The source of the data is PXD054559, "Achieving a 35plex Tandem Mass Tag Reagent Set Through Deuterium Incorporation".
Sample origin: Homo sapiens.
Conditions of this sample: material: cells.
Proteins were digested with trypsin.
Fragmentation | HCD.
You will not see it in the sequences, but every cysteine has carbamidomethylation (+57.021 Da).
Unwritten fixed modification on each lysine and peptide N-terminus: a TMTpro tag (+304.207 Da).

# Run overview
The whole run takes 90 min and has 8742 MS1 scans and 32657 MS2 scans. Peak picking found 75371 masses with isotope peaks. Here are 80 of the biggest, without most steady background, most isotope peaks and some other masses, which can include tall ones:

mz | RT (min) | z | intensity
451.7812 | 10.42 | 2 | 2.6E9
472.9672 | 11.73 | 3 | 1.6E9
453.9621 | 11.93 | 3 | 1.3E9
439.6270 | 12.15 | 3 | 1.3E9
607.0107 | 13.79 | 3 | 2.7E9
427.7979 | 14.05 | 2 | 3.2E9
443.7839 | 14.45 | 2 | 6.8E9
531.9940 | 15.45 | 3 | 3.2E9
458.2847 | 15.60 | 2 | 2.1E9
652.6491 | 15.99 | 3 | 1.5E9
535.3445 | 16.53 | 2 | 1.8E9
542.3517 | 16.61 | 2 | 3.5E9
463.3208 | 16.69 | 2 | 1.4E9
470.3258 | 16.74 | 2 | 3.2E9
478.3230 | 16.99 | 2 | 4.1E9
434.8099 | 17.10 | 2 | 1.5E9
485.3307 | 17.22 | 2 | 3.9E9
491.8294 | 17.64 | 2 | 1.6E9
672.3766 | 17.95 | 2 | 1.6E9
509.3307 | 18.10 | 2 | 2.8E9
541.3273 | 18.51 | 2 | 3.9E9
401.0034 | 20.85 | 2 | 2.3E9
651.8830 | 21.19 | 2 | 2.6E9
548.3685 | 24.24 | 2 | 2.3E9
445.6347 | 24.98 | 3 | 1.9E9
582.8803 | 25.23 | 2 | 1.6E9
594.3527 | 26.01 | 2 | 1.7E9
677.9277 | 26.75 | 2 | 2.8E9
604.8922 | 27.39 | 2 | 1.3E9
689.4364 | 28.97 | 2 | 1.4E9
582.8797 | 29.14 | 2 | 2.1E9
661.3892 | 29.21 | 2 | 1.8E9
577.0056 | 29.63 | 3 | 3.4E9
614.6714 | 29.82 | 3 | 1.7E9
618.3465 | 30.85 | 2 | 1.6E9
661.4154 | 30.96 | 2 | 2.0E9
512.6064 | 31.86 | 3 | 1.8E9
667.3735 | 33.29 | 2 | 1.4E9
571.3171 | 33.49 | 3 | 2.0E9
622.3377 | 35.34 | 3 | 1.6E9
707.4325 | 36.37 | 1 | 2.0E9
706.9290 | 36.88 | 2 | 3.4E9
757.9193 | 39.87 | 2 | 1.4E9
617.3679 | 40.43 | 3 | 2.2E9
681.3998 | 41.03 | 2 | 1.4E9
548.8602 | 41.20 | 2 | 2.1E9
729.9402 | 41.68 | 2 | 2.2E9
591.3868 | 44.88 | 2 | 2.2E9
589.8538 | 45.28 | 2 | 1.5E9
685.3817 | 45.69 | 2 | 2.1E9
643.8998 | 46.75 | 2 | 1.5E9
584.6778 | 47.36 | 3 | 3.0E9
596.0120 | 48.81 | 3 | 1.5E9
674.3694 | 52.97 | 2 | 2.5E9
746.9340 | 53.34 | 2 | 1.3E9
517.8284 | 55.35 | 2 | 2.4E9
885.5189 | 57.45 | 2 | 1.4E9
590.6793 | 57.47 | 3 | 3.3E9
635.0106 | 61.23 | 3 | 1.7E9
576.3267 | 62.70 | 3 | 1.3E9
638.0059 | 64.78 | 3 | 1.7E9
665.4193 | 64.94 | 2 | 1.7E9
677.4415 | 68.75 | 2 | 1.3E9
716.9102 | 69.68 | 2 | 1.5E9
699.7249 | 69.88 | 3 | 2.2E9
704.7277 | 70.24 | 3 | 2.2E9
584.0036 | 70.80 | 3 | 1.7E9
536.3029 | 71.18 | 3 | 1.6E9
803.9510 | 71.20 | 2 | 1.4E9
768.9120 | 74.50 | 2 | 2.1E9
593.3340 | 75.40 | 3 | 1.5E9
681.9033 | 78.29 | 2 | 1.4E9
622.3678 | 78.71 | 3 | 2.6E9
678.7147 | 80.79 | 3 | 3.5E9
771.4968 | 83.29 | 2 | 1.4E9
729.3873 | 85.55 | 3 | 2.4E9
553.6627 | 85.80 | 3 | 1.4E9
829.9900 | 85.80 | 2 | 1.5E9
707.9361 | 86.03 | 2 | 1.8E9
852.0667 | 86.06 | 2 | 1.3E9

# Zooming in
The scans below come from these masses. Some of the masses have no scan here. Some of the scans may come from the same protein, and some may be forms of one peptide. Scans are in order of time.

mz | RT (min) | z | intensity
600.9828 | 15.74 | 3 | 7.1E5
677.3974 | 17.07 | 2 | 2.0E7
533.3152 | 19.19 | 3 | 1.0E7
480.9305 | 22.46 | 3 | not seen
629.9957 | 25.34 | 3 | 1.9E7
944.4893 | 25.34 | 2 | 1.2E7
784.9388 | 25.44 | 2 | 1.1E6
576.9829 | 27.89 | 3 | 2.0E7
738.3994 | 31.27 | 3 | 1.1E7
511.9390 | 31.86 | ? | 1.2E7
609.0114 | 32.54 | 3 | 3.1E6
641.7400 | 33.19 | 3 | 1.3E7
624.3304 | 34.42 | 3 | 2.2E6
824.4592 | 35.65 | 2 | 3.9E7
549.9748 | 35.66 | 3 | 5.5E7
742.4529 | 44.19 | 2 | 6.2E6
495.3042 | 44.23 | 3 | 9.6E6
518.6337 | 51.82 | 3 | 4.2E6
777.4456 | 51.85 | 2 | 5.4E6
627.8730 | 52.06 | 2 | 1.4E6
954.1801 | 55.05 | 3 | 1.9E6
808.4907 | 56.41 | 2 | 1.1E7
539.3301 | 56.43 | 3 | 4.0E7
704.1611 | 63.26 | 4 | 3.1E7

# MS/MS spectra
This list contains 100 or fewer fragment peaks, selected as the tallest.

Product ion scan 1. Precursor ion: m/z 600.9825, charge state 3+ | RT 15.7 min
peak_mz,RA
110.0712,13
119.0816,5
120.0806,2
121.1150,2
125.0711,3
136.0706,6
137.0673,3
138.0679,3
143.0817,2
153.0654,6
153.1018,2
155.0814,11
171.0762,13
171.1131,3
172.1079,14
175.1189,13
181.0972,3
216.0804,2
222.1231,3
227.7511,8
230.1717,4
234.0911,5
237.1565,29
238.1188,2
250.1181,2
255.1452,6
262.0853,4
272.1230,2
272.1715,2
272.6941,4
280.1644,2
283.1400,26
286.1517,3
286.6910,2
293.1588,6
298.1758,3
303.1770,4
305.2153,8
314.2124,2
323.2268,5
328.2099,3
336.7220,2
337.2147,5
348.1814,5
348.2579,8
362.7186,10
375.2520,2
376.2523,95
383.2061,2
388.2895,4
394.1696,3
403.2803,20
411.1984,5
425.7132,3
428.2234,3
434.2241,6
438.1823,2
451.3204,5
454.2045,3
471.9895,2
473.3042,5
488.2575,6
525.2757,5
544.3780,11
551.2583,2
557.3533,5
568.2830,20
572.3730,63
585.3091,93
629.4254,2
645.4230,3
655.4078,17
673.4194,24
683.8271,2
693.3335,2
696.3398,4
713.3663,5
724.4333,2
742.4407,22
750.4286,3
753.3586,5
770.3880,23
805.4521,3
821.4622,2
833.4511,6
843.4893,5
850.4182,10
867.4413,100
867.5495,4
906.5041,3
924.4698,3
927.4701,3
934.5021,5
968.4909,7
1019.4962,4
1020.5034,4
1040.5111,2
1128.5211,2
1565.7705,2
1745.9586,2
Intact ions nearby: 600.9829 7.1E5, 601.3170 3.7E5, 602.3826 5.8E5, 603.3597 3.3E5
Fragment assignments:
m/z 155.0814: int PG
m/z 175.1189: y1
m/z 234.0911: int TC-CO
m/z 262.0853: int TC
m/z 280.1644: int PVT-H2O
m/z 283.1400: int PGQ
m/z 286.1517: y2-NH3
m/z 293.1588: y5 2+
m/z 298.1758: int PVT
m/z 303.1770: y2
m/z 305.2153: intact tag
m/z 348.2579: a1
m/z 376.2523: b1
m/z 411.1984: int QPGQ
m/z 425.7132: y8-NH3 2+
m/z 434.2241: y8 2+
m/z 473.3042: b2
m/z 488.2575: y4
m/z 544.3780: a3
m/z 568.2830: y5-NH3
m/z 572.3730: b3
m/z 585.3091: y5
m/z 645.4230: a4
m/z 655.4078: b4-H2O
m/z 673.4194: b4
m/z 696.3398: y6-NH3
m/z 713.3663: y6
m/z 753.3586: y7-NH3
m/z 770.3880: y7
m/z 805.4521: a5
m/z 833.4511: b5
m/z 850.4182: y8-NH3
m/z 867.4413: y8
m/z 906.5041: a6
m/z 934.5021: b6
m/z 968.4909: y9
m/z 1128.5211: y10
Call: APVTCTPGQPGQQR
Posterior probability: 99%
From: Mitochondrial ribosome-associated GTPase 2 (MTG2, Q9H4K7)

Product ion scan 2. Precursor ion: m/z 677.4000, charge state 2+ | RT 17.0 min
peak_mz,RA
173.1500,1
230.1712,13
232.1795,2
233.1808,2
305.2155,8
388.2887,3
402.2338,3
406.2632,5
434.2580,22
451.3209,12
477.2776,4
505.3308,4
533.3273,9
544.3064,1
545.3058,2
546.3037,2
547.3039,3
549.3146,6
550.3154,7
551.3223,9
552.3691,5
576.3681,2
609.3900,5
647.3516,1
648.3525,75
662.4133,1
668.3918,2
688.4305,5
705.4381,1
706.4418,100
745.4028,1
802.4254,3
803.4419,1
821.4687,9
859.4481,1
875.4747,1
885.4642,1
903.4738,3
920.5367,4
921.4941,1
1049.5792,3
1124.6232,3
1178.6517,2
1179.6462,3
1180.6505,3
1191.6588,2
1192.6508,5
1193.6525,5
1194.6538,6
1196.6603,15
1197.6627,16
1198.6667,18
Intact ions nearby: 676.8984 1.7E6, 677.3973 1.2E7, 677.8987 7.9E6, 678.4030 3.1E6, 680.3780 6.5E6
Fragment assignments:
m/z 305.2155: intact tag
m/z 402.2338: y5-H2O 2+
m/z 406.2632: a1
m/z 434.2580: b1
m/z 451.3209: y1
m/z 505.3308: a2
m/z 533.3273: b2
m/z 552.3691: y2
m/z 609.3900: y3
m/z 648.3525: b3
m/z 668.3918: precursor-H2O 2+
m/z 688.4305: y4-H2O
m/z 706.4418: y4
m/z 745.4028: b4
m/z 802.4254: b5
m/z 821.4687: y5
m/z 875.4747: a6
m/z 885.4642: b6-H2O
m/z 903.4738: b6
m/z 920.5367: y6
Call: EVDPGTK
Posterior probability: 99%
From: LIM domain-containing protein 2 (LIMD2, Q9BT23)

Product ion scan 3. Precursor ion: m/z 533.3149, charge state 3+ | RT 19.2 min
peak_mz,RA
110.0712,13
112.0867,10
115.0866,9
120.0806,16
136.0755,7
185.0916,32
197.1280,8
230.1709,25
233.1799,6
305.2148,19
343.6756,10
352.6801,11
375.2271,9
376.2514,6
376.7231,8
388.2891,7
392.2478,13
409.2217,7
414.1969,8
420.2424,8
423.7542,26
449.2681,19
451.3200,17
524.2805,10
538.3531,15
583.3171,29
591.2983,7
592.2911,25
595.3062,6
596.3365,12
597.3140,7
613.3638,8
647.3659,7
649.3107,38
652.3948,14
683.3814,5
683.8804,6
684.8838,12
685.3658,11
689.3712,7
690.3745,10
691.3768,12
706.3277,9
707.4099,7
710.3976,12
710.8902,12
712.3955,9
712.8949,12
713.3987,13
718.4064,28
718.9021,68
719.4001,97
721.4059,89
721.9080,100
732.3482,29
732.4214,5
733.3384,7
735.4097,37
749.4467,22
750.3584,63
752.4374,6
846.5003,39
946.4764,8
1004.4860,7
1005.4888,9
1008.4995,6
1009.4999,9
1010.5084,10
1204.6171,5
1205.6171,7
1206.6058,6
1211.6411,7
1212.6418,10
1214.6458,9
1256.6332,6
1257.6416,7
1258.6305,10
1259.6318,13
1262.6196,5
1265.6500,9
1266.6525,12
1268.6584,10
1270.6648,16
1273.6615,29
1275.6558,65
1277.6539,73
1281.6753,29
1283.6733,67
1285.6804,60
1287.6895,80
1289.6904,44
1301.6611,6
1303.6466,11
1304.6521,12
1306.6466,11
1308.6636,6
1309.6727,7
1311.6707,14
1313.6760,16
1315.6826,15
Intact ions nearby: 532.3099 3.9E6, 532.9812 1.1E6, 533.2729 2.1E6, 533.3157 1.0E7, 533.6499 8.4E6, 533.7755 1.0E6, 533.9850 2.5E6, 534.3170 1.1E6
Fragment assignments:
m/z 112.0867: imm. R-NH3
m/z 120.0806: imm. F
m/z 305.2148: intact tag
m/z 375.2271: y4 2+
m/z 376.7231: b4 2+
m/z 392.2478: b1
m/z 423.7542: y5 2+
m/z 449.2681: b2
m/z 451.3200: y1
m/z 538.3531: y2
m/z 596.3365: b3
m/z 652.3948: y3
m/z 732.4214: y4-NH3
m/z 735.4097: b4-NH3
m/z 749.4467: y4
m/z 752.4374: b4
m/z 846.5003: y5
Call: SGFRPPNSK
Posterior probability: 90%
From: Trinucleotide repeat-containing gene 6B protein (TNRC6B, Q9UPQ9)

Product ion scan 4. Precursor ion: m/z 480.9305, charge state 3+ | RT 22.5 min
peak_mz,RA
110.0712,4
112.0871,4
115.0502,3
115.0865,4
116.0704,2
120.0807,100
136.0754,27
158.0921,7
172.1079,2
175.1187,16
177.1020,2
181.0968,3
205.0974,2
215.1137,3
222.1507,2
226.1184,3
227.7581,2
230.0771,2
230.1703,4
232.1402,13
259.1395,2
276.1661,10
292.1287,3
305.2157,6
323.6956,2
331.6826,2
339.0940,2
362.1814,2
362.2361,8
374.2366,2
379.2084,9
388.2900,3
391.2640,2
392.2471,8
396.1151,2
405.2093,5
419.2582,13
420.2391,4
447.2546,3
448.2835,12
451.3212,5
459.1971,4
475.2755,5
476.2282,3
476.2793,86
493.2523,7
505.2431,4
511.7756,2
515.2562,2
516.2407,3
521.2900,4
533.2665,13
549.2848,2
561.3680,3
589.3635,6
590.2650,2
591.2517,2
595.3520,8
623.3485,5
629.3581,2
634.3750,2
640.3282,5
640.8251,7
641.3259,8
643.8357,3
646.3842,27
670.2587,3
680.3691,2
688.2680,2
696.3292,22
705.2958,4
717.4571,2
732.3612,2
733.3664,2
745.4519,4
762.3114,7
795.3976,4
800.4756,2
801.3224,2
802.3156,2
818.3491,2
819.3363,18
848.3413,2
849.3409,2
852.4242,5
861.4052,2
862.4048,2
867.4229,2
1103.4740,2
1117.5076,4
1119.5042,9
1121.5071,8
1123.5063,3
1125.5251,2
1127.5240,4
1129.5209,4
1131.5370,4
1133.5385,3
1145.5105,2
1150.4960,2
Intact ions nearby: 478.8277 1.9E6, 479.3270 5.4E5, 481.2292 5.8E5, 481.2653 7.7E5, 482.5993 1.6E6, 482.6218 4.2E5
Fragment assignments:
m/z 112.0871: imm. R-NH3
m/z 136.0754: imm. Y
m/z 158.0921: y1-NH3
m/z 175.1187: y1
m/z 259.1395: y2-NH3
m/z 276.1661: y2
m/z 305.2157: intact tag
m/z 362.2361: b1
m/z 405.2093: y3
m/z 448.2835: a2
m/z 476.2793: b2
m/z 515.2562: y4-H2O
m/z 516.2407: y4-NH3
m/z 533.2665: y4
m/z 561.3680: a3
m/z 589.3635: b3
m/z 629.3581: b4-NH3
m/z 646.3842: b4
m/z 696.3292: y5
m/z 717.4571: a5
m/z 745.4519: b5
m/z 795.3976: y6
m/z 852.4242: y7
Call: GNLGVYQETR
Posterior probability: 99%
From: CD2 antigen cytoplasmic tail-binding protein 2 (CD2BP2, O95400)

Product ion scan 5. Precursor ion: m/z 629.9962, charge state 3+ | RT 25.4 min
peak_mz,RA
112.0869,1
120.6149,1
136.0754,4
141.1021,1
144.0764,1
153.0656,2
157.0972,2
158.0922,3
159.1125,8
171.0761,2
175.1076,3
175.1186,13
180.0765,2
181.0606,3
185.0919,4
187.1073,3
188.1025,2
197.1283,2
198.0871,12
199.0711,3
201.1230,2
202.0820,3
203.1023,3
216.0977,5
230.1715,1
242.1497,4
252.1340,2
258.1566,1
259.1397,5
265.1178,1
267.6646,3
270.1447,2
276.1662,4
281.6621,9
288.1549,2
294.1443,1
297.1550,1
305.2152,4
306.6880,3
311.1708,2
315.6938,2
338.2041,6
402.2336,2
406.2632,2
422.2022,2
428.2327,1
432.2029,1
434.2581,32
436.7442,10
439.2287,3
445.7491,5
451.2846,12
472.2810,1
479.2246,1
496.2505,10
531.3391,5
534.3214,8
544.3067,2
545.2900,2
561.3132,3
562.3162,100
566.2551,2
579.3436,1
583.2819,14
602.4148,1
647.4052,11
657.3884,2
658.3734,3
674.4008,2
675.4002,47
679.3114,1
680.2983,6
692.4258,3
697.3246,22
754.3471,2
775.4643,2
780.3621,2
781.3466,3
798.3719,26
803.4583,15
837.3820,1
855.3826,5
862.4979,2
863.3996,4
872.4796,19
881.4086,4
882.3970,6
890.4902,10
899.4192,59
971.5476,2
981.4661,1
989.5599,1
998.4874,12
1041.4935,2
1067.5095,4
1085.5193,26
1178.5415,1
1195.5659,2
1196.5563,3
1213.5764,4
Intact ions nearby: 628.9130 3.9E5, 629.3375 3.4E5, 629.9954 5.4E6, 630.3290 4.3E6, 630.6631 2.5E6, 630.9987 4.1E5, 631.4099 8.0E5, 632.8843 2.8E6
Fragment assignments:
m/z 112.0869: imm. R-NH3
m/z 136.0754: imm. Y
m/z 158.0922: y1-NH3
m/z 159.1125: int SV-CO
m/z 175.1076: int TT-CO
m/z 175.1186: y1
m/z 185.0919: int TT-H2O
m/z 187.1073: int SV
m/z 188.1025: int QS-CO
m/z 198.0871: int QS-H2O
m/z 201.1230: int VT
m/z 202.0820: int NS
m/z 203.1023: int TT
m/z 216.0977: int QS
m/z 242.1497: int QL
m/z 258.1566: y2-H2O
m/z 259.1397: y2-NH3
m/z 265.1178: int YT
m/z 270.1447: int SVT-H2O
m/z 276.1662: y2
m/z 288.1549: int SVT
m/z 305.2152: intact tag
m/z 406.2632: a1
m/z 422.2022: y3-NH3
m/z 434.2581: b1
m/z 439.2287: y3
m/z 479.2246: y4-NH3
m/z 496.2505: y4
m/z 534.3214: a2
m/z 544.3067: b2-H2O
m/z 545.2900: b2-NH3
m/z 562.3162: b2
m/z 566.2551: y5-NH3
m/z 583.2819: y5
m/z 647.4052: a3
m/z 657.3884: b3-H2O
m/z 658.3734: b3-NH3
m/z 675.4002: b3
m/z 679.3114: y6-H2O
m/z 680.2983: y6-NH3
m/z 697.3246: y6
m/z 775.4643: a4
m/z 780.3621: y7-H2O
m/z 781.3466: y7-NH3
m/z 798.3719: y7
m/z 803.4583: b4
m/z 862.4979: a5
m/z 872.4796: b5-H2O
m/z 881.4086: y8-H2O
m/z 882.3970: y8-NH3
m/z 890.4902: b5
m/z 899.4192: y8
m/z 971.5476: b6-H2O
m/z 981.4661: y9-NH3
m/z 989.5599: b6
m/z 998.4874: y9
m/z 1067.5095: y10-H2O
m/z 1085.5193: y10
m/z 1195.5659: y11-H2O
m/z 1196.5563: y11-NH3
m/z 1213.5764: y11
Call: EQLQSVTTNSGYTR
Posterior probability: 99%
From: TP53-binding protein 1 (TP53BP1, Q12888)

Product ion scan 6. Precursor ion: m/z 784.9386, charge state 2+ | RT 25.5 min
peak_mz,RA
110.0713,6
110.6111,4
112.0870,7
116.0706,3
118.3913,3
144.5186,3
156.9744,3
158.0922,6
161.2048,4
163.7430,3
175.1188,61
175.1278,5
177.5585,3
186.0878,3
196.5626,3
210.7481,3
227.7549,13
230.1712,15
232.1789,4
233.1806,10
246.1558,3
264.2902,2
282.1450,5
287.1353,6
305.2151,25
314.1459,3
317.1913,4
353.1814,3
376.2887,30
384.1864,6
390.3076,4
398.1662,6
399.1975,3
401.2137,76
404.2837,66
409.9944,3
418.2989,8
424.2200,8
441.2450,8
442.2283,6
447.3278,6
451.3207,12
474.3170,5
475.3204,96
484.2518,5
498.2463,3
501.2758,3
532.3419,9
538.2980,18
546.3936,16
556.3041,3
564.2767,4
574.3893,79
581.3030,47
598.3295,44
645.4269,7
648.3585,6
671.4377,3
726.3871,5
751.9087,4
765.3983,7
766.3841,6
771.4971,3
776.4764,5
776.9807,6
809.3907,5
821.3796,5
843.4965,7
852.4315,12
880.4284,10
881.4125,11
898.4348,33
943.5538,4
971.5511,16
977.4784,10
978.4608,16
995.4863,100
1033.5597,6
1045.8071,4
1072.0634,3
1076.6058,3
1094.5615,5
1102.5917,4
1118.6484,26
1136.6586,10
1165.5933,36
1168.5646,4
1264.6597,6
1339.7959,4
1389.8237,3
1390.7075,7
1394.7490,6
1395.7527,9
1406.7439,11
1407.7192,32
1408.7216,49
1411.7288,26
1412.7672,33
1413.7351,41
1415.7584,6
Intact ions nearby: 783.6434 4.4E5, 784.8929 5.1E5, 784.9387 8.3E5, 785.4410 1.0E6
Fragment assignments:
m/z 112.0870: imm. R-NH3
m/z 158.0922: y1-NH3
m/z 175.1188: y1
m/z 186.0878: int GQ
m/z 246.1558: y2
m/z 282.1450: int PPS
m/z 305.2151: intact tag
m/z 317.1913: y3
m/z 353.1814: int PPSA
m/z 376.2887: a1
m/z 398.1662: int PN[Deamidated]GQ
m/z 404.2837: b1
m/z 424.2200: int PPSAA
m/z 447.3278: a2
m/z 475.3204: b2
m/z 484.2518: y5-NH3
m/z 498.2463: y10 2+
m/z 501.2758: y5
m/z 546.3936: a3
m/z 574.3893: b3
m/z 581.3030: y6-NH3
m/z 598.3295: y6
m/z 671.4377: b4
m/z 726.3871: y7
m/z 765.3983: y8-H2O
m/z 766.3841: y8-NH3
m/z 843.4965: b6
m/z 880.4284: y9-H2O
m/z 881.4125: y9-NH3
m/z 898.4348: y9
m/z 943.5538: a7
m/z 971.5511: b7
m/z 977.4784: y10-H2O
m/z 978.4608: y10-NH3
m/z 995.4863: y10
m/z 1094.5615: y11
m/z 1165.5933: y12
m/z 1394.7490: b12
m/z 1395.7527: b12 isotope
Call: VAVPN[Deamidated]GQPPSAAR
Posterior probability: 95%
From: Trinucleotide repeat-containing gene 6B protein (TNRC6B, Q9UPQ9)

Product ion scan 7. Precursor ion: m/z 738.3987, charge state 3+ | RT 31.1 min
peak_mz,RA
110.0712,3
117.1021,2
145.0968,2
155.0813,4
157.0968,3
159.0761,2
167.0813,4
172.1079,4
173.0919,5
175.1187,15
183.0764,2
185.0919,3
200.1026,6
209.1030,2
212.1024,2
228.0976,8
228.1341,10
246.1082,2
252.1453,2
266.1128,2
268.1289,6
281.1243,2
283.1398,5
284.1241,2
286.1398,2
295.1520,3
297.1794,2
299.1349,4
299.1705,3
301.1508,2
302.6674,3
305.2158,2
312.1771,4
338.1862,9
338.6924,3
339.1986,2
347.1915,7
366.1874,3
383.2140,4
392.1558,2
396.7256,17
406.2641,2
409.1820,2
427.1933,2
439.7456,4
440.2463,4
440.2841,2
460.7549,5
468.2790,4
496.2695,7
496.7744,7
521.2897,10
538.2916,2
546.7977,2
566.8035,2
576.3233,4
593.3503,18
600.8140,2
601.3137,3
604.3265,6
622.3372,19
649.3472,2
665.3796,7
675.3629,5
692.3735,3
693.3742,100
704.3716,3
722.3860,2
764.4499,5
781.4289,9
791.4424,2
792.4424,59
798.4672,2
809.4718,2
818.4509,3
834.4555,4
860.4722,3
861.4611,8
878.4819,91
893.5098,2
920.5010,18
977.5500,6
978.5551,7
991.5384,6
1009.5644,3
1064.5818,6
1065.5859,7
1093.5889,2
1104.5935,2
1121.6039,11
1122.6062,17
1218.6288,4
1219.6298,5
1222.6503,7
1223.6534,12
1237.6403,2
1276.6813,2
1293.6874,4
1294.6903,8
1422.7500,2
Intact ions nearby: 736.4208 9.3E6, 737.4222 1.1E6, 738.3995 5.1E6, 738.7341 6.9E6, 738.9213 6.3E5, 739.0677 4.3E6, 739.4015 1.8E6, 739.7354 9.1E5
Fragment assignments:
m/z 110.0712: imm. H
m/z 145.0968: int TA-CO
m/z 155.0813: int TA-H2O
m/z 157.0968: int PS-CO
m/z 159.0761: int TG
m/z 167.0813: int PS-H2O
m/z 172.1079: int QA-CO
m/z 173.0919: int TA
m/z 175.1187: y1
m/z 185.0919: int PS
m/z 200.1026: int QA
m/z 209.1030: int AH
m/z 228.0976: int TGS-H2O
m/z 228.1341: int VQ
m/z 246.1082: int TGS
m/z 268.1289: int PST-H2O
m/z 283.1398: int QAT-H2O
m/z 286.1398: int PST
m/z 295.1520: y2-NH3
m/z 297.1794: y5 2+
m/z 299.1705: int AVQ
m/z 301.1508: int QAT
m/z 305.2158: intact tag
m/z 312.1771: y2
m/z 366.1874: y3-NH3
m/z 383.2140: y3
m/z 406.2641: b1
m/z 439.7456: y8 2+
m/z 440.2463: y8 2+ isotope
m/z 521.2897: b2
m/z 576.3233: y5-NH3
m/z 593.3503: y5
m/z 604.3265: b3-H2O
m/z 622.3372: b3
m/z 665.3796: a4
m/z 675.3629: b4-H2O
m/z 693.3742: b4
m/z 764.4499: a5
m/z 781.4289: y7
m/z 792.4424: b5
m/z 860.4722: y8-H2O
m/z 861.4611: y8-NH3
m/z 878.4819: y8
m/z 920.5010: b6
m/z 977.5500: y9
m/z 978.5551: y9 isotope
m/z 991.5384: b7
m/z 1064.5818: y10
m/z 1065.5859: y10 isotope
m/z 1121.6039: y11
m/z 1218.6288: b10-H2O
m/z 1219.6298: b10-H2O isotope
m/z 1222.6503: y12
m/z 1293.6874: y13
Call: TDTAVQATGSVPSTPIAHR
Posterior probability: 99%
From: Nuclear distribution protein nudE homolog 1 (NDE1, Q9NXR1)

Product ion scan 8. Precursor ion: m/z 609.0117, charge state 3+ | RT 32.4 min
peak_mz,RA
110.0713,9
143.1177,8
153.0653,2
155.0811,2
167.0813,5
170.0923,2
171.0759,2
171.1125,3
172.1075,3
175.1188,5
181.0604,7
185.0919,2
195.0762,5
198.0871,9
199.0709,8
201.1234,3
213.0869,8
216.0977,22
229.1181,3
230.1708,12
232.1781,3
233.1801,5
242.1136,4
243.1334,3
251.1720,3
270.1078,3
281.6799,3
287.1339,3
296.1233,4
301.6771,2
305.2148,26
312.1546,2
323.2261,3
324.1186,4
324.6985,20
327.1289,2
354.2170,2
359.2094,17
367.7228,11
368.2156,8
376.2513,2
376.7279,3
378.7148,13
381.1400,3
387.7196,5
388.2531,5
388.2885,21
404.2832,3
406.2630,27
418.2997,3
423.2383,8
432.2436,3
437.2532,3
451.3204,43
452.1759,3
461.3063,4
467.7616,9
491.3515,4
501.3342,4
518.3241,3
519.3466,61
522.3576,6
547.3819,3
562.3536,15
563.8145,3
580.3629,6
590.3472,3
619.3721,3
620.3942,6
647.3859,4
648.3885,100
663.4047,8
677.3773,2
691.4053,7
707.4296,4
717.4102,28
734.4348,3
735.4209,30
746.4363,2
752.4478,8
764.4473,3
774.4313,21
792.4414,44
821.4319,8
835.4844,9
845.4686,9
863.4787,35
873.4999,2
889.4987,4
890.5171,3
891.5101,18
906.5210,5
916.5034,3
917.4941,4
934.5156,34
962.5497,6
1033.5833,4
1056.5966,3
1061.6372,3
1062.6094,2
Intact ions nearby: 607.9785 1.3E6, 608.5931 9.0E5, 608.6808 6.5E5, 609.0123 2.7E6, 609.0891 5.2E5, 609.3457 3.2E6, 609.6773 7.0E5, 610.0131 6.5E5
Fragment assignments:
m/z 143.1177: int AV-CO
m/z 171.1125: int AV
m/z 185.0919: int ET[Dehydrated]-CO
m/z 195.0762: int ET[Dehydrated]-H2O
m/z 198.0871: int SQ-H2O
m/z 201.1234: int VE-CO
m/z 213.0869: int ET[Dehydrated]
m/z 216.0977: int SQ
m/z 229.1181: int VE
m/z 243.1334: int LE
m/z 281.6799: y2-H2O 2+
m/z 287.1339: int SQA
m/z 305.2148: intact tag
m/z 312.1546: int VET[Dehydrated]
m/z 387.7196: y4-H2O 2+
m/z 406.2630: b1
m/z 437.2532: y5-H2O 2+
m/z 451.3204: y1
m/z 491.3515: a2
m/z 501.3342: b2-H2O
m/z 519.3466: b2
m/z 562.3536: y2-H2O
m/z 580.3629: y2
m/z 620.3942: a3
m/z 648.3885: b3
m/z 663.4047: y3
m/z 707.4296: a4
m/z 717.4102: b4-H2O
m/z 735.4209: b4
m/z 774.4313: y4-H2O
m/z 792.4414: y4
m/z 835.4844: a5
m/z 845.4686: b5-H2O
m/z 863.4787: b5
m/z 873.4999: y5-H2O
m/z 891.5101: y5
m/z 906.5210: a6
m/z 916.5034: b6-H2O
m/z 917.4941: b6-NH3
m/z 934.5156: b6
m/z 962.5497: y6
m/z 1033.5833: b7
Call: TLESQAVET[Dehydrated]EK
Posterior probability: 75%
Lower-ranked matches: TLESQAVETE[Dehydrated]K [10%]; anything else [15%]
These differ only in where the modification sits.
From: Notchless protein homolog 1 (NLE1, Q9NVX2)

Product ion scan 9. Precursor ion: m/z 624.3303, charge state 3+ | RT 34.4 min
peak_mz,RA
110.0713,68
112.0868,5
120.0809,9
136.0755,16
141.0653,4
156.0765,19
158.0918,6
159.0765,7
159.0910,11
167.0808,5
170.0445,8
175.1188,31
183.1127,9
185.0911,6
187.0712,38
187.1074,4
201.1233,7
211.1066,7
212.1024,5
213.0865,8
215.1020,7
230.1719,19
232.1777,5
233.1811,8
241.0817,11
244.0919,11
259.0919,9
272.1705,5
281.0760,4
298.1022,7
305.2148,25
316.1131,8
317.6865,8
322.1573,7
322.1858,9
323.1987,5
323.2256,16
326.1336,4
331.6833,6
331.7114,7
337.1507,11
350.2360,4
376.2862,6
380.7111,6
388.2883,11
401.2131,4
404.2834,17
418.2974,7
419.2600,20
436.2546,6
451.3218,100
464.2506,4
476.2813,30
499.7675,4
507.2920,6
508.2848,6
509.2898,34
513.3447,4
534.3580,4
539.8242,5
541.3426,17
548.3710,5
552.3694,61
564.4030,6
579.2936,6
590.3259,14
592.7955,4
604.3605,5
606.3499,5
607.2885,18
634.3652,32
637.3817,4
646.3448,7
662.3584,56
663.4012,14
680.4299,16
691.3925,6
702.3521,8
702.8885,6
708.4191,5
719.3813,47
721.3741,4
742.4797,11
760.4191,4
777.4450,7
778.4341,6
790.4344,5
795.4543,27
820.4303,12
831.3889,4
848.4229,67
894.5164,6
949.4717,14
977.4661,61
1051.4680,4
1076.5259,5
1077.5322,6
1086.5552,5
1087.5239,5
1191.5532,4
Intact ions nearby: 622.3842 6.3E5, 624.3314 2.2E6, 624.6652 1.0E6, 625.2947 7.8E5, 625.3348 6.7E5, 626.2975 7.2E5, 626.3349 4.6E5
Fragment assignments:
m/z 159.0765: int GE-CO
m/z 159.0910: imm. W
m/z 187.0712: int GE
m/z 187.1074: int VD-CO
m/z 215.1020: int VD
m/z 241.0817: int EE-H2O
m/z 244.0919: int DQ
m/z 259.0919: int EE
m/z 298.1022: int GEE-H2O
m/z 305.2148: intact tag
m/z 316.1131: int GEE
m/z 331.7114: y3-H2O 2+
m/z 419.2600: b1
m/z 451.3218: y1
m/z 476.2813: b2
m/z 534.3580: y2-H2O
m/z 552.3694: y2
m/z 634.3652: a3
m/z 662.3584: b3
m/z 663.4012: y3-NH3
m/z 680.4299: y3
m/z 702.3521: b4-NH3
m/z 719.3813: b4
m/z 777.4450: y4-H2O
m/z 778.4341: y4-NH3
m/z 795.4543: y4
m/z 820.4303: a5
m/z 831.3889: b5-NH3
m/z 848.4229: b5
m/z 894.5164: y5
m/z 949.4717: a6
m/z 977.4661: b6
m/z 1076.5259: b7
m/z 1077.5322: b7 isotope
m/z 1191.5532: b8
Call: NGWGEEVDQTK
Posterior probability: 99%
From: Trinucleotide repeat-containing gene 6B protein (TNRC6B, Q9UPQ9)

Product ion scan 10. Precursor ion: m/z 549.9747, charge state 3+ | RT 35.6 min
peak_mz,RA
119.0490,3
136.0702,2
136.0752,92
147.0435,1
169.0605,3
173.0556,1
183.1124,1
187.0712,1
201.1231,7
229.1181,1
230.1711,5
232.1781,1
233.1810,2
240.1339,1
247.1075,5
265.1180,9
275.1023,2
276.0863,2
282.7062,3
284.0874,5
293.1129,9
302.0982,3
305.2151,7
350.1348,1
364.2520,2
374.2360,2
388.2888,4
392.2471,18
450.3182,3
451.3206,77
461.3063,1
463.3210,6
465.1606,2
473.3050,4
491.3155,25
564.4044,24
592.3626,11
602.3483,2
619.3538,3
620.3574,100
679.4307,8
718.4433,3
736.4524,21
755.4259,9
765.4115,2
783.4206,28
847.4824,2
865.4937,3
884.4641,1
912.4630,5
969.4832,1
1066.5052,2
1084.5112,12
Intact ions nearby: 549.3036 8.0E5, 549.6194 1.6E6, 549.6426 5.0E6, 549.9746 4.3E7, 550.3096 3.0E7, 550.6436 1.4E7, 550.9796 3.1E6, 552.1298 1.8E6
Fragment assignments:
m/z 136.0752: imm. Y
m/z 169.0605: int EG-H2O
m/z 173.0556: int GD
m/z 187.0712: int EG
m/z 201.1231: int VE-CO
m/z 229.1181: int VE
m/z 265.1180: int EY-CO
m/z 275.1023: int EY-H2O
m/z 282.7062: y2 2+
m/z 284.0874: int EGD-H2O
m/z 293.1129: int EY
m/z 302.0982: int EGD
m/z 305.2151: intact tag
m/z 350.1348: int YEG
m/z 364.2520: a1
m/z 392.2471: b1
m/z 451.3206: y1
m/z 463.3210: a2
m/z 465.1606: int YEGD
m/z 473.3050: b2-H2O
m/z 491.3155: b2
m/z 564.4044: y2
m/z 592.3626: a3
m/z 602.3483: b3-H2O
m/z 620.3574: b3
m/z 679.4307: y3
m/z 718.4433: y4-H2O
m/z 736.4524: y4
m/z 755.4259: a4
m/z 765.4115: b4-H2O
m/z 783.4206: b4
m/z 847.4824: y5-H2O
m/z 865.4937: y5
m/z 884.4641: a5
m/z 912.4630: b5
m/z 969.4832: b6
m/z 1066.5052: b7-H2O
m/z 1084.5112: b7
Call: SVEYEGDLK
Posterior probability: 99%
From: TP53-binding protein 1 (TP53BP1, Q12888)

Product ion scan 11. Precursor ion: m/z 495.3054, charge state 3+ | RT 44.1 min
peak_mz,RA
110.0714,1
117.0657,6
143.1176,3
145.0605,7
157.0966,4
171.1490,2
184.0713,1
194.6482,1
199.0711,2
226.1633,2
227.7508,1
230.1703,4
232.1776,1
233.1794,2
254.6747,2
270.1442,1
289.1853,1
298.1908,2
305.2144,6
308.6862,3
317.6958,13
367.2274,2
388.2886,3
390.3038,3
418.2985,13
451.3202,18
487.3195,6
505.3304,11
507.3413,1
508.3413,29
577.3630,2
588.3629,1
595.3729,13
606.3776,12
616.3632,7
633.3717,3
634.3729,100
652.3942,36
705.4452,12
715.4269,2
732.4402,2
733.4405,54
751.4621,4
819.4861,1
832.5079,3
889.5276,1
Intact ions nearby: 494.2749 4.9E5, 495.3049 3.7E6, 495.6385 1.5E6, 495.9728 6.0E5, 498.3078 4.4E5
Fragment assignments:
m/z 117.0657: int GS-CO
m/z 145.0605: int GS
m/z 157.0966: int VG
m/z 226.1633: y1 2+
m/z 254.6747: y2 2+
m/z 289.1853: y3-H2O 2+
m/z 298.1908: y3 2+
m/z 305.2144: intact tag
m/z 317.6958: y4-H2O 2+
m/z 367.2274: y5-H2O 2+
m/z 390.3038: a1
m/z 418.2985: b1
m/z 451.3202: y1
m/z 487.3195: b2-H2O
m/z 505.3304: b2
m/z 508.3413: y2
m/z 577.3630: y3-H2O
m/z 595.3729: y3
m/z 606.3776: a3
m/z 616.3632: b3-H2O
m/z 634.3729: b3
m/z 652.3942: y4
m/z 705.4452: a4
m/z 715.4269: b4-H2O
m/z 733.4405: b4
m/z 751.4621: y5
m/z 832.5079: b5
m/z 889.5276: b6
Call: LSEVVGSGK
Posterior probability: 99%
From: Lipoamide acyltransferase component of branched-chain alpha-keto acid dehydrogenase complex, mitochondrial (DBT, P11182)

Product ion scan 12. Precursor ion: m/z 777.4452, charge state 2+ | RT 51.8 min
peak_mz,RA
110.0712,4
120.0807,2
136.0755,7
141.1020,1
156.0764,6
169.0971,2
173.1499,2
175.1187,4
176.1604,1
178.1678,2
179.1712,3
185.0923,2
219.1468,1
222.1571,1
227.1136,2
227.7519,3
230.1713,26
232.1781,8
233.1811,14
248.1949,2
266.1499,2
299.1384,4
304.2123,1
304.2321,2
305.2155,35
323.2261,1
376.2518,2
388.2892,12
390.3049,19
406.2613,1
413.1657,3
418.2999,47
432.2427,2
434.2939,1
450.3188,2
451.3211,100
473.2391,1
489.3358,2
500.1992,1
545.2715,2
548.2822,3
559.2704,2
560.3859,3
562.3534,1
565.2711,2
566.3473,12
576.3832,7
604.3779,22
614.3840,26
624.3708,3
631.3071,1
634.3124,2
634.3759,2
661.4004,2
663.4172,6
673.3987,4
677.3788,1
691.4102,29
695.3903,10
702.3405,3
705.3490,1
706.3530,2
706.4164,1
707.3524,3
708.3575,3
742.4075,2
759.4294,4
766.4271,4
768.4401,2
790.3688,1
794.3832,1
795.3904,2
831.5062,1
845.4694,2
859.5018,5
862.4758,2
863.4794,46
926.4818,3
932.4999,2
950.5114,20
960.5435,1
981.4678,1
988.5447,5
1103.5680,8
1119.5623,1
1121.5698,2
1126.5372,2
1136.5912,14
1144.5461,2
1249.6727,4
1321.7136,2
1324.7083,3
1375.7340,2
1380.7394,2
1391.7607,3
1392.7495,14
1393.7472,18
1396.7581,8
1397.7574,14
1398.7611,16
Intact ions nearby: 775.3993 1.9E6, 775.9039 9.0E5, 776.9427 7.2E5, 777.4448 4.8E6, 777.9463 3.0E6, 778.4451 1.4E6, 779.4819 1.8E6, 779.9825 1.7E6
Fragment assignments:
m/z 141.1020: int PA-CO
m/z 169.0971: int PA
m/z 185.0923: int SP
m/z 305.2155: intact tag
m/z 390.3049: a1
m/z 413.1657: int PAED
m/z 418.2999: b1
m/z 432.2427: y5 2+
m/z 434.2939: y1-NH3
m/z 451.3211: y1
m/z 566.3473: y2
m/z 576.3832: a2
m/z 604.3779: b2
m/z 663.4172: a3
m/z 673.3987: b3-H2O
m/z 677.3788: y3-H2O
m/z 691.4102: b3
m/z 695.3903: y3
m/z 766.4271: y4
m/z 768.4401: precursor-H2O 2+
m/z 831.5062: a5
m/z 845.4694: y5-H2O
m/z 859.5018: b5
m/z 863.4794: y5
m/z 932.4999: y6-H2O
m/z 950.5114: y6
m/z 960.5435: a6
m/z 988.5447: b6
m/z 1103.5680: b7
m/z 1119.5623: y7-NH3
m/z 1136.5912: y7
Call: LWSPAEDK
Posterior probability: 99%
From: Notchless protein homolog 1 (NLE1, Q9NVX2)

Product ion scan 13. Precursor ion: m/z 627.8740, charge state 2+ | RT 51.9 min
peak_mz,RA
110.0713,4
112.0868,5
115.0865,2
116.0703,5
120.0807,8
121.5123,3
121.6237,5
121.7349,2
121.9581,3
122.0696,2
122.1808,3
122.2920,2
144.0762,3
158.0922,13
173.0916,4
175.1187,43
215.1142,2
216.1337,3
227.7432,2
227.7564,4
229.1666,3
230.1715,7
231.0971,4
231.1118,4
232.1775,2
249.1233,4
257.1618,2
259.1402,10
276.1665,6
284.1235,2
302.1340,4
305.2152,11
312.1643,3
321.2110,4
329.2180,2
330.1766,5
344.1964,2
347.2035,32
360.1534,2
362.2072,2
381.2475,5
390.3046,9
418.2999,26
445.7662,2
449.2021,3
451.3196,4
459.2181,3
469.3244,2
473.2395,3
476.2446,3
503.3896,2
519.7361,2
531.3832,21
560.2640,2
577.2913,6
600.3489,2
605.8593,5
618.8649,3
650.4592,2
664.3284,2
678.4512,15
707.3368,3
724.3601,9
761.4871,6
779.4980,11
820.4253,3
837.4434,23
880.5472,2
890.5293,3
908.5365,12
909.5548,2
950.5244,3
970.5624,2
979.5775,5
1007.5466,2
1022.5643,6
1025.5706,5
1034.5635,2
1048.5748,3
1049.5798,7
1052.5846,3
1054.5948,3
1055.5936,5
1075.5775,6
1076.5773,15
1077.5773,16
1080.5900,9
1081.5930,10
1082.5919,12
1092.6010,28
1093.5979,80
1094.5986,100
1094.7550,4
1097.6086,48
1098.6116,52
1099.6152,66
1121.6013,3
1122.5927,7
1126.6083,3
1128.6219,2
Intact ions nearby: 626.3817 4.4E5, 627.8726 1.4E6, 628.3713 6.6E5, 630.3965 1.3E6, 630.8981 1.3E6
Fragment assignments:
m/z 112.0868: imm. R-NH3
m/z 120.0807: imm. F
m/z 158.0922: y1-NH3
m/z 175.1187: y1
m/z 259.1402: y2-NH3
m/z 276.1665: y2
m/z 284.1235: int TEA-H2O
m/z 302.1340: int TEA
m/z 305.2152: intact tag
m/z 330.1766: y3-NH3
m/z 344.1964: int LFT-H2O
m/z 347.2035: y3
m/z 362.2072: int LFT
m/z 390.3046: a1
m/z 418.2999: b1
m/z 449.2021: int FTEA
m/z 459.2181: y4-NH3
m/z 476.2446: y4
m/z 503.3896: a2
m/z 531.3832: b2
m/z 560.2640: y5-NH3
m/z 577.2913: y5
m/z 618.8649: precursor-H2O 2+
m/z 650.4592: a3
m/z 678.4512: b3
m/z 707.3368: y6-NH3
m/z 724.3601: y6
m/z 761.4871: b4-H2O
m/z 779.4980: b4
m/z 820.4253: y7-NH3
m/z 837.4434: y7
m/z 880.5472: a5
m/z 890.5293: b5-H2O
m/z 908.5365: b5
m/z 979.5775: b6
Call: ILFTEATR
Posterior probability: 99%
From: 26S proteasome non-ATPase regulatory subunit 8 (PSMD8, P48556)

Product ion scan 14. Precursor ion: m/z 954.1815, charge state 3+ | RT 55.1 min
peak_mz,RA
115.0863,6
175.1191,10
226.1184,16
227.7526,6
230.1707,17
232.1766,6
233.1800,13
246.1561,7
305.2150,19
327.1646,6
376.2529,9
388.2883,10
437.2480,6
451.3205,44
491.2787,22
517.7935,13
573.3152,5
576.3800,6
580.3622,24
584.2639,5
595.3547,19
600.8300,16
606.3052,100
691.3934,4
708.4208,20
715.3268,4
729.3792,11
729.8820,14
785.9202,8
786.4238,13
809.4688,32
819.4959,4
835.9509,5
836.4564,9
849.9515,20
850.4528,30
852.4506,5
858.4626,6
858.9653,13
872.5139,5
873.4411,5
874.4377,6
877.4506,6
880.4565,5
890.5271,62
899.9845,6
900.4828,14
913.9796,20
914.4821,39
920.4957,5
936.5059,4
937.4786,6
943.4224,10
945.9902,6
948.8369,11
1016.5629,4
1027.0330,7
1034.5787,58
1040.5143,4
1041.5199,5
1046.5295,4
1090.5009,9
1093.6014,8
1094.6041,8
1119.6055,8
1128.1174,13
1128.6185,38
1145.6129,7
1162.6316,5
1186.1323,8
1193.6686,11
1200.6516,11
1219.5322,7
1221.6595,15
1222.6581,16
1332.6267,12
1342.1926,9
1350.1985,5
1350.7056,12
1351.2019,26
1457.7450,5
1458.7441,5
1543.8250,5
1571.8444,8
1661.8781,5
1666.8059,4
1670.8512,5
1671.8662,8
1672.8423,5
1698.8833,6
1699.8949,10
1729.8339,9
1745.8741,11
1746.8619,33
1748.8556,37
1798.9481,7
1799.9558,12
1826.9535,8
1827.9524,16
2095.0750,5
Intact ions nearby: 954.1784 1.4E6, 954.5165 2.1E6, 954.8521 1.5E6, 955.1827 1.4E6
Fragment assignments:
m/z 305.2150: intact tag
m/z 327.1646: int PQT
m/z 376.2529: b1
m/z 451.3205: y1
m/z 491.2787: b2
m/z 517.7935: y6 2+
m/z 580.3622: y2
m/z 584.2639: int PQTQE
m/z 595.3547: int PLRLD
m/z 600.8300: b8 2+
m/z 606.3052: b3
m/z 691.3934: y3-NH3
m/z 708.4208: y3
m/z 729.3792: b10 2+
m/z 729.8820: b10 2+ isotope
m/z 785.9202: b11 2+
m/z 786.4238: b11 2+ isotope
m/z 809.4688: y4
m/z 849.9515: b12 2+
m/z 850.4528: b12 2+ isotope
m/z 913.9796: b13 2+
m/z 914.4821: b13 2+ isotope
m/z 920.4957: y5-NH3
m/z 1016.5629: y6-H2O
m/z 1034.5787: y6
m/z 1119.6055: y16-NH3 2+
m/z 1128.1174: y16 2+
m/z 1145.6129: y7-NH3
m/z 1162.6316: y7
m/z 1200.6516: b8
m/z 1457.7450: b10
m/z 1458.7441: b10 isotope
m/z 1698.8833: b12
m/z 1699.8949: b12 isotope
m/z 1798.9481: a13
m/z 1799.9558: a13 isotope
m/z 1826.9535: b13
m/z 1827.9524: b13 isotope
Call: ADDPLRLDQELQQPQTQEK
Posterior probability: 99%
From: TP53-binding protein 1 (TP53BP1, Q12888)

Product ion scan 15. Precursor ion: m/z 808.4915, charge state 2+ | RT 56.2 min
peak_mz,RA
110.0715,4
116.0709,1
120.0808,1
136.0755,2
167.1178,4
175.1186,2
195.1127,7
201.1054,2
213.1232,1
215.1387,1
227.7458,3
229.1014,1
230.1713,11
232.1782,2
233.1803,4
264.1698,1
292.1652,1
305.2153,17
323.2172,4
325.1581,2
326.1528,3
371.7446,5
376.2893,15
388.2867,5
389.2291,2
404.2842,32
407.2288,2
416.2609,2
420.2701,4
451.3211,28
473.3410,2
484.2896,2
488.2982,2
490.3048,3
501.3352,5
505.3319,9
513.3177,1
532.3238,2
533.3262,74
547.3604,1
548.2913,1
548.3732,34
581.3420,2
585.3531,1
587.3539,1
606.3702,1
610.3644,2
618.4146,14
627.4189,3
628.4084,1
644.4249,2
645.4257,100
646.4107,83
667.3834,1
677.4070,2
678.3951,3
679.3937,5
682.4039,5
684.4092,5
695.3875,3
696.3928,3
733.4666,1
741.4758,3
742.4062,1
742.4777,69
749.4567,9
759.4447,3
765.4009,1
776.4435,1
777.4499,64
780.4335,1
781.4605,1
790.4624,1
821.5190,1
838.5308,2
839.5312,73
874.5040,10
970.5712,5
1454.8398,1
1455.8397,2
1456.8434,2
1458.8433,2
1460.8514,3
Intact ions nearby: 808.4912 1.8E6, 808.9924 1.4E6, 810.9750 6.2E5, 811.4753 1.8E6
Fragment assignments:
m/z 167.1178: int PP-CO
m/z 195.1127: int PP
m/z 201.1054: int MP-CO
m/z 229.1014: int MP
m/z 292.1652: int PPP
m/z 305.2153: intact tag
m/z 326.1528: int MPP
m/z 371.7446: y4 2+
m/z 376.2893: a1
m/z 404.2842: b1
m/z 420.2701: y5 2+
m/z 451.3211: y1
m/z 505.3319: a2
m/z 533.3262: b2
m/z 548.3732: y2
m/z 618.4146: a3
m/z 627.4189: y3-H2O
m/z 645.4257: y3
m/z 646.4107: b3
m/z 742.4777: y4
m/z 749.4567: a4
m/z 759.4447: b4-H2O
m/z 777.4499: b4
m/z 839.5312: y5
m/z 874.5040: b5
m/z 970.5712: y6
Call: VEIMPPPPK
Posterior probability: 99%
From: Lipoamide acyltransferase component of branched-chain alpha-keto acid dehydrogenase complex, mitochondrial (DBT, P11182)

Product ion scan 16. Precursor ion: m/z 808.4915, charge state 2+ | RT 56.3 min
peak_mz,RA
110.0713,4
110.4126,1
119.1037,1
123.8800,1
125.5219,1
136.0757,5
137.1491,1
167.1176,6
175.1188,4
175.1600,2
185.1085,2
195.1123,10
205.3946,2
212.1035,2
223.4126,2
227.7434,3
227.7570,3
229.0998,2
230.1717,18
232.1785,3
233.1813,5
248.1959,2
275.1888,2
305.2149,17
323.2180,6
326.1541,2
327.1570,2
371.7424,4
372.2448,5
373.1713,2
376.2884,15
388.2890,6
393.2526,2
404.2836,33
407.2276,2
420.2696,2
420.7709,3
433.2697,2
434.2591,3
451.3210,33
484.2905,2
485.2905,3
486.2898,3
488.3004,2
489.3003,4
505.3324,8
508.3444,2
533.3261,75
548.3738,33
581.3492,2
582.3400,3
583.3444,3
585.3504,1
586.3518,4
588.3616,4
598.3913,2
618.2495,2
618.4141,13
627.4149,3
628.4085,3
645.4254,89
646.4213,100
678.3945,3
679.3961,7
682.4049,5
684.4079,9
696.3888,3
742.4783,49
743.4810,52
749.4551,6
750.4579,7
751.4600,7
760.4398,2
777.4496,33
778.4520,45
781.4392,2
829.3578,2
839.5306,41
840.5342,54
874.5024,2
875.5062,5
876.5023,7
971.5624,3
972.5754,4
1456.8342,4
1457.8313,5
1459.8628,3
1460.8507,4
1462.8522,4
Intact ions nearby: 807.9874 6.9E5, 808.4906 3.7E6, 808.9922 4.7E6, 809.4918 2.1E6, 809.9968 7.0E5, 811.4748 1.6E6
The same precursor as scan 15 and at about the same time. The peaks in common include that scan's b5, y1, y2, y3, y4, y4 2+, y5 and y5 2+.
Fragment assignments:
m/z 167.1176: int PP-CO
m/z 195.1123: int PP
m/z 229.0998: int MP
m/z 305.2149: intact tag
m/z 326.1541: int MPP
m/z 371.7424: y4 2+
m/z 376.2884: a1
m/z 404.2836: b1
m/z 420.2696: y5 2+
m/z 451.3210: y1
m/z 505.3324: a2
m/z 533.3261: b2
m/z 548.3738: y2
m/z 618.4141: a3
m/z 627.4149: y3-H2O
m/z 645.4254: y3
m/z 742.4783: y4
m/z 749.4551: a4
m/z 777.4496: b4
m/z 839.5306: y5
m/z 874.5024: b5
m/z 971.5624: b6
Call: VEIMPPPPK
Posterior probability: 99%
From: Lipoamide acyltransferase component of branched-chain alpha-keto acid dehydrogenase complex, mitochondrial (DBT, P11182)

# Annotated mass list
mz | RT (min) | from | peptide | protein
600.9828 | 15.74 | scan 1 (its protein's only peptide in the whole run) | APVTCTPGQPGQQR | MTG2 (rests on one peptide)
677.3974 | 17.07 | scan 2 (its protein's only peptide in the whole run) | EVDPGTK | LIMD2 (rests on one peptide)
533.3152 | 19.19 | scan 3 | SGFRPPNSK | TNRC6B
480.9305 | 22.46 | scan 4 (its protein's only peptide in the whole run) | GNLGVYQETR | CD2BP2 (rests on one peptide)
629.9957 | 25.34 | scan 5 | EQLQSVTTNSGYTR | TP53BP1
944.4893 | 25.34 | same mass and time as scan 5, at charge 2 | EQLQSVTTNSGYTR | TP53BP1
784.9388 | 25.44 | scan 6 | VAVPN[Deamidated]GQPPSAAR | TNRC6B
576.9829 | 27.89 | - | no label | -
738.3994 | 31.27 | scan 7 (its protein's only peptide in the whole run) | TDTAVQATGSVPSTPIAHR | NDE1 (rests on one peptide)
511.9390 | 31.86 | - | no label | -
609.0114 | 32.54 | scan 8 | TLESQAVET[Dehydrated]EK (site uncertain) | NLE1
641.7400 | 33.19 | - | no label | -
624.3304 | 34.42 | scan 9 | NGWGEEVDQTK | TNRC6B
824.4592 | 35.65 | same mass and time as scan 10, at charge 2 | SVEYEGDLK | TP53BP1
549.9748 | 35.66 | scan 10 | SVEYEGDLK | TP53BP1
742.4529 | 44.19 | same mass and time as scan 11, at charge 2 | LSEVVGSGK | DBT
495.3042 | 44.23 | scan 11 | LSEVVGSGK | DBT
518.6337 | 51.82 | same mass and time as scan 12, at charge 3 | LWSPAEDK | NLE1
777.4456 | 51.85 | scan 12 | LWSPAEDK | NLE1
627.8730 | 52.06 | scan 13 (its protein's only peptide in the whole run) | ILFTEATR | PSMD8 (rests on one peptide)
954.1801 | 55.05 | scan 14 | ADDPLRLDQELQQPQTQEK | TP53BP1
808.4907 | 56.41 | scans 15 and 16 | VEIMPPPPK | DBT
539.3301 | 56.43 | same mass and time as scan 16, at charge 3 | VEIMPPPPK | DBT
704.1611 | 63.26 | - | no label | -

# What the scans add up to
- Scans 3, 6 and 9: 3 peptides of Trinucleotide repeat-containing gene 6B protein (TNRC6B, Q9UPQ9). These scans cover residues 73-85, 747-757 and 1116-1124 of its 1833 residues.
- Scans 5, 10 and 14: 3 peptides of TP53-binding protein 1 (TP53BP1, Q12888). These scans cover residues 193-206, 809-817 and 840-858 of its 1972 residues.
- Scans 8 and 12: 2 peptides of Notchless protein homolog 1 (NLE1, Q9NVX2). These scans cover residues 76-86 and 355-362 of its 485 residues.
- Scans 11, 15 and 16: 2 peptides of Lipoamide acyltransferase component of branched-chain alpha-keto acid dehydrogenase complex, mitochondrial (DBT, P11182). These scans cover residues 188-196 and 223-231 of its 482 residues.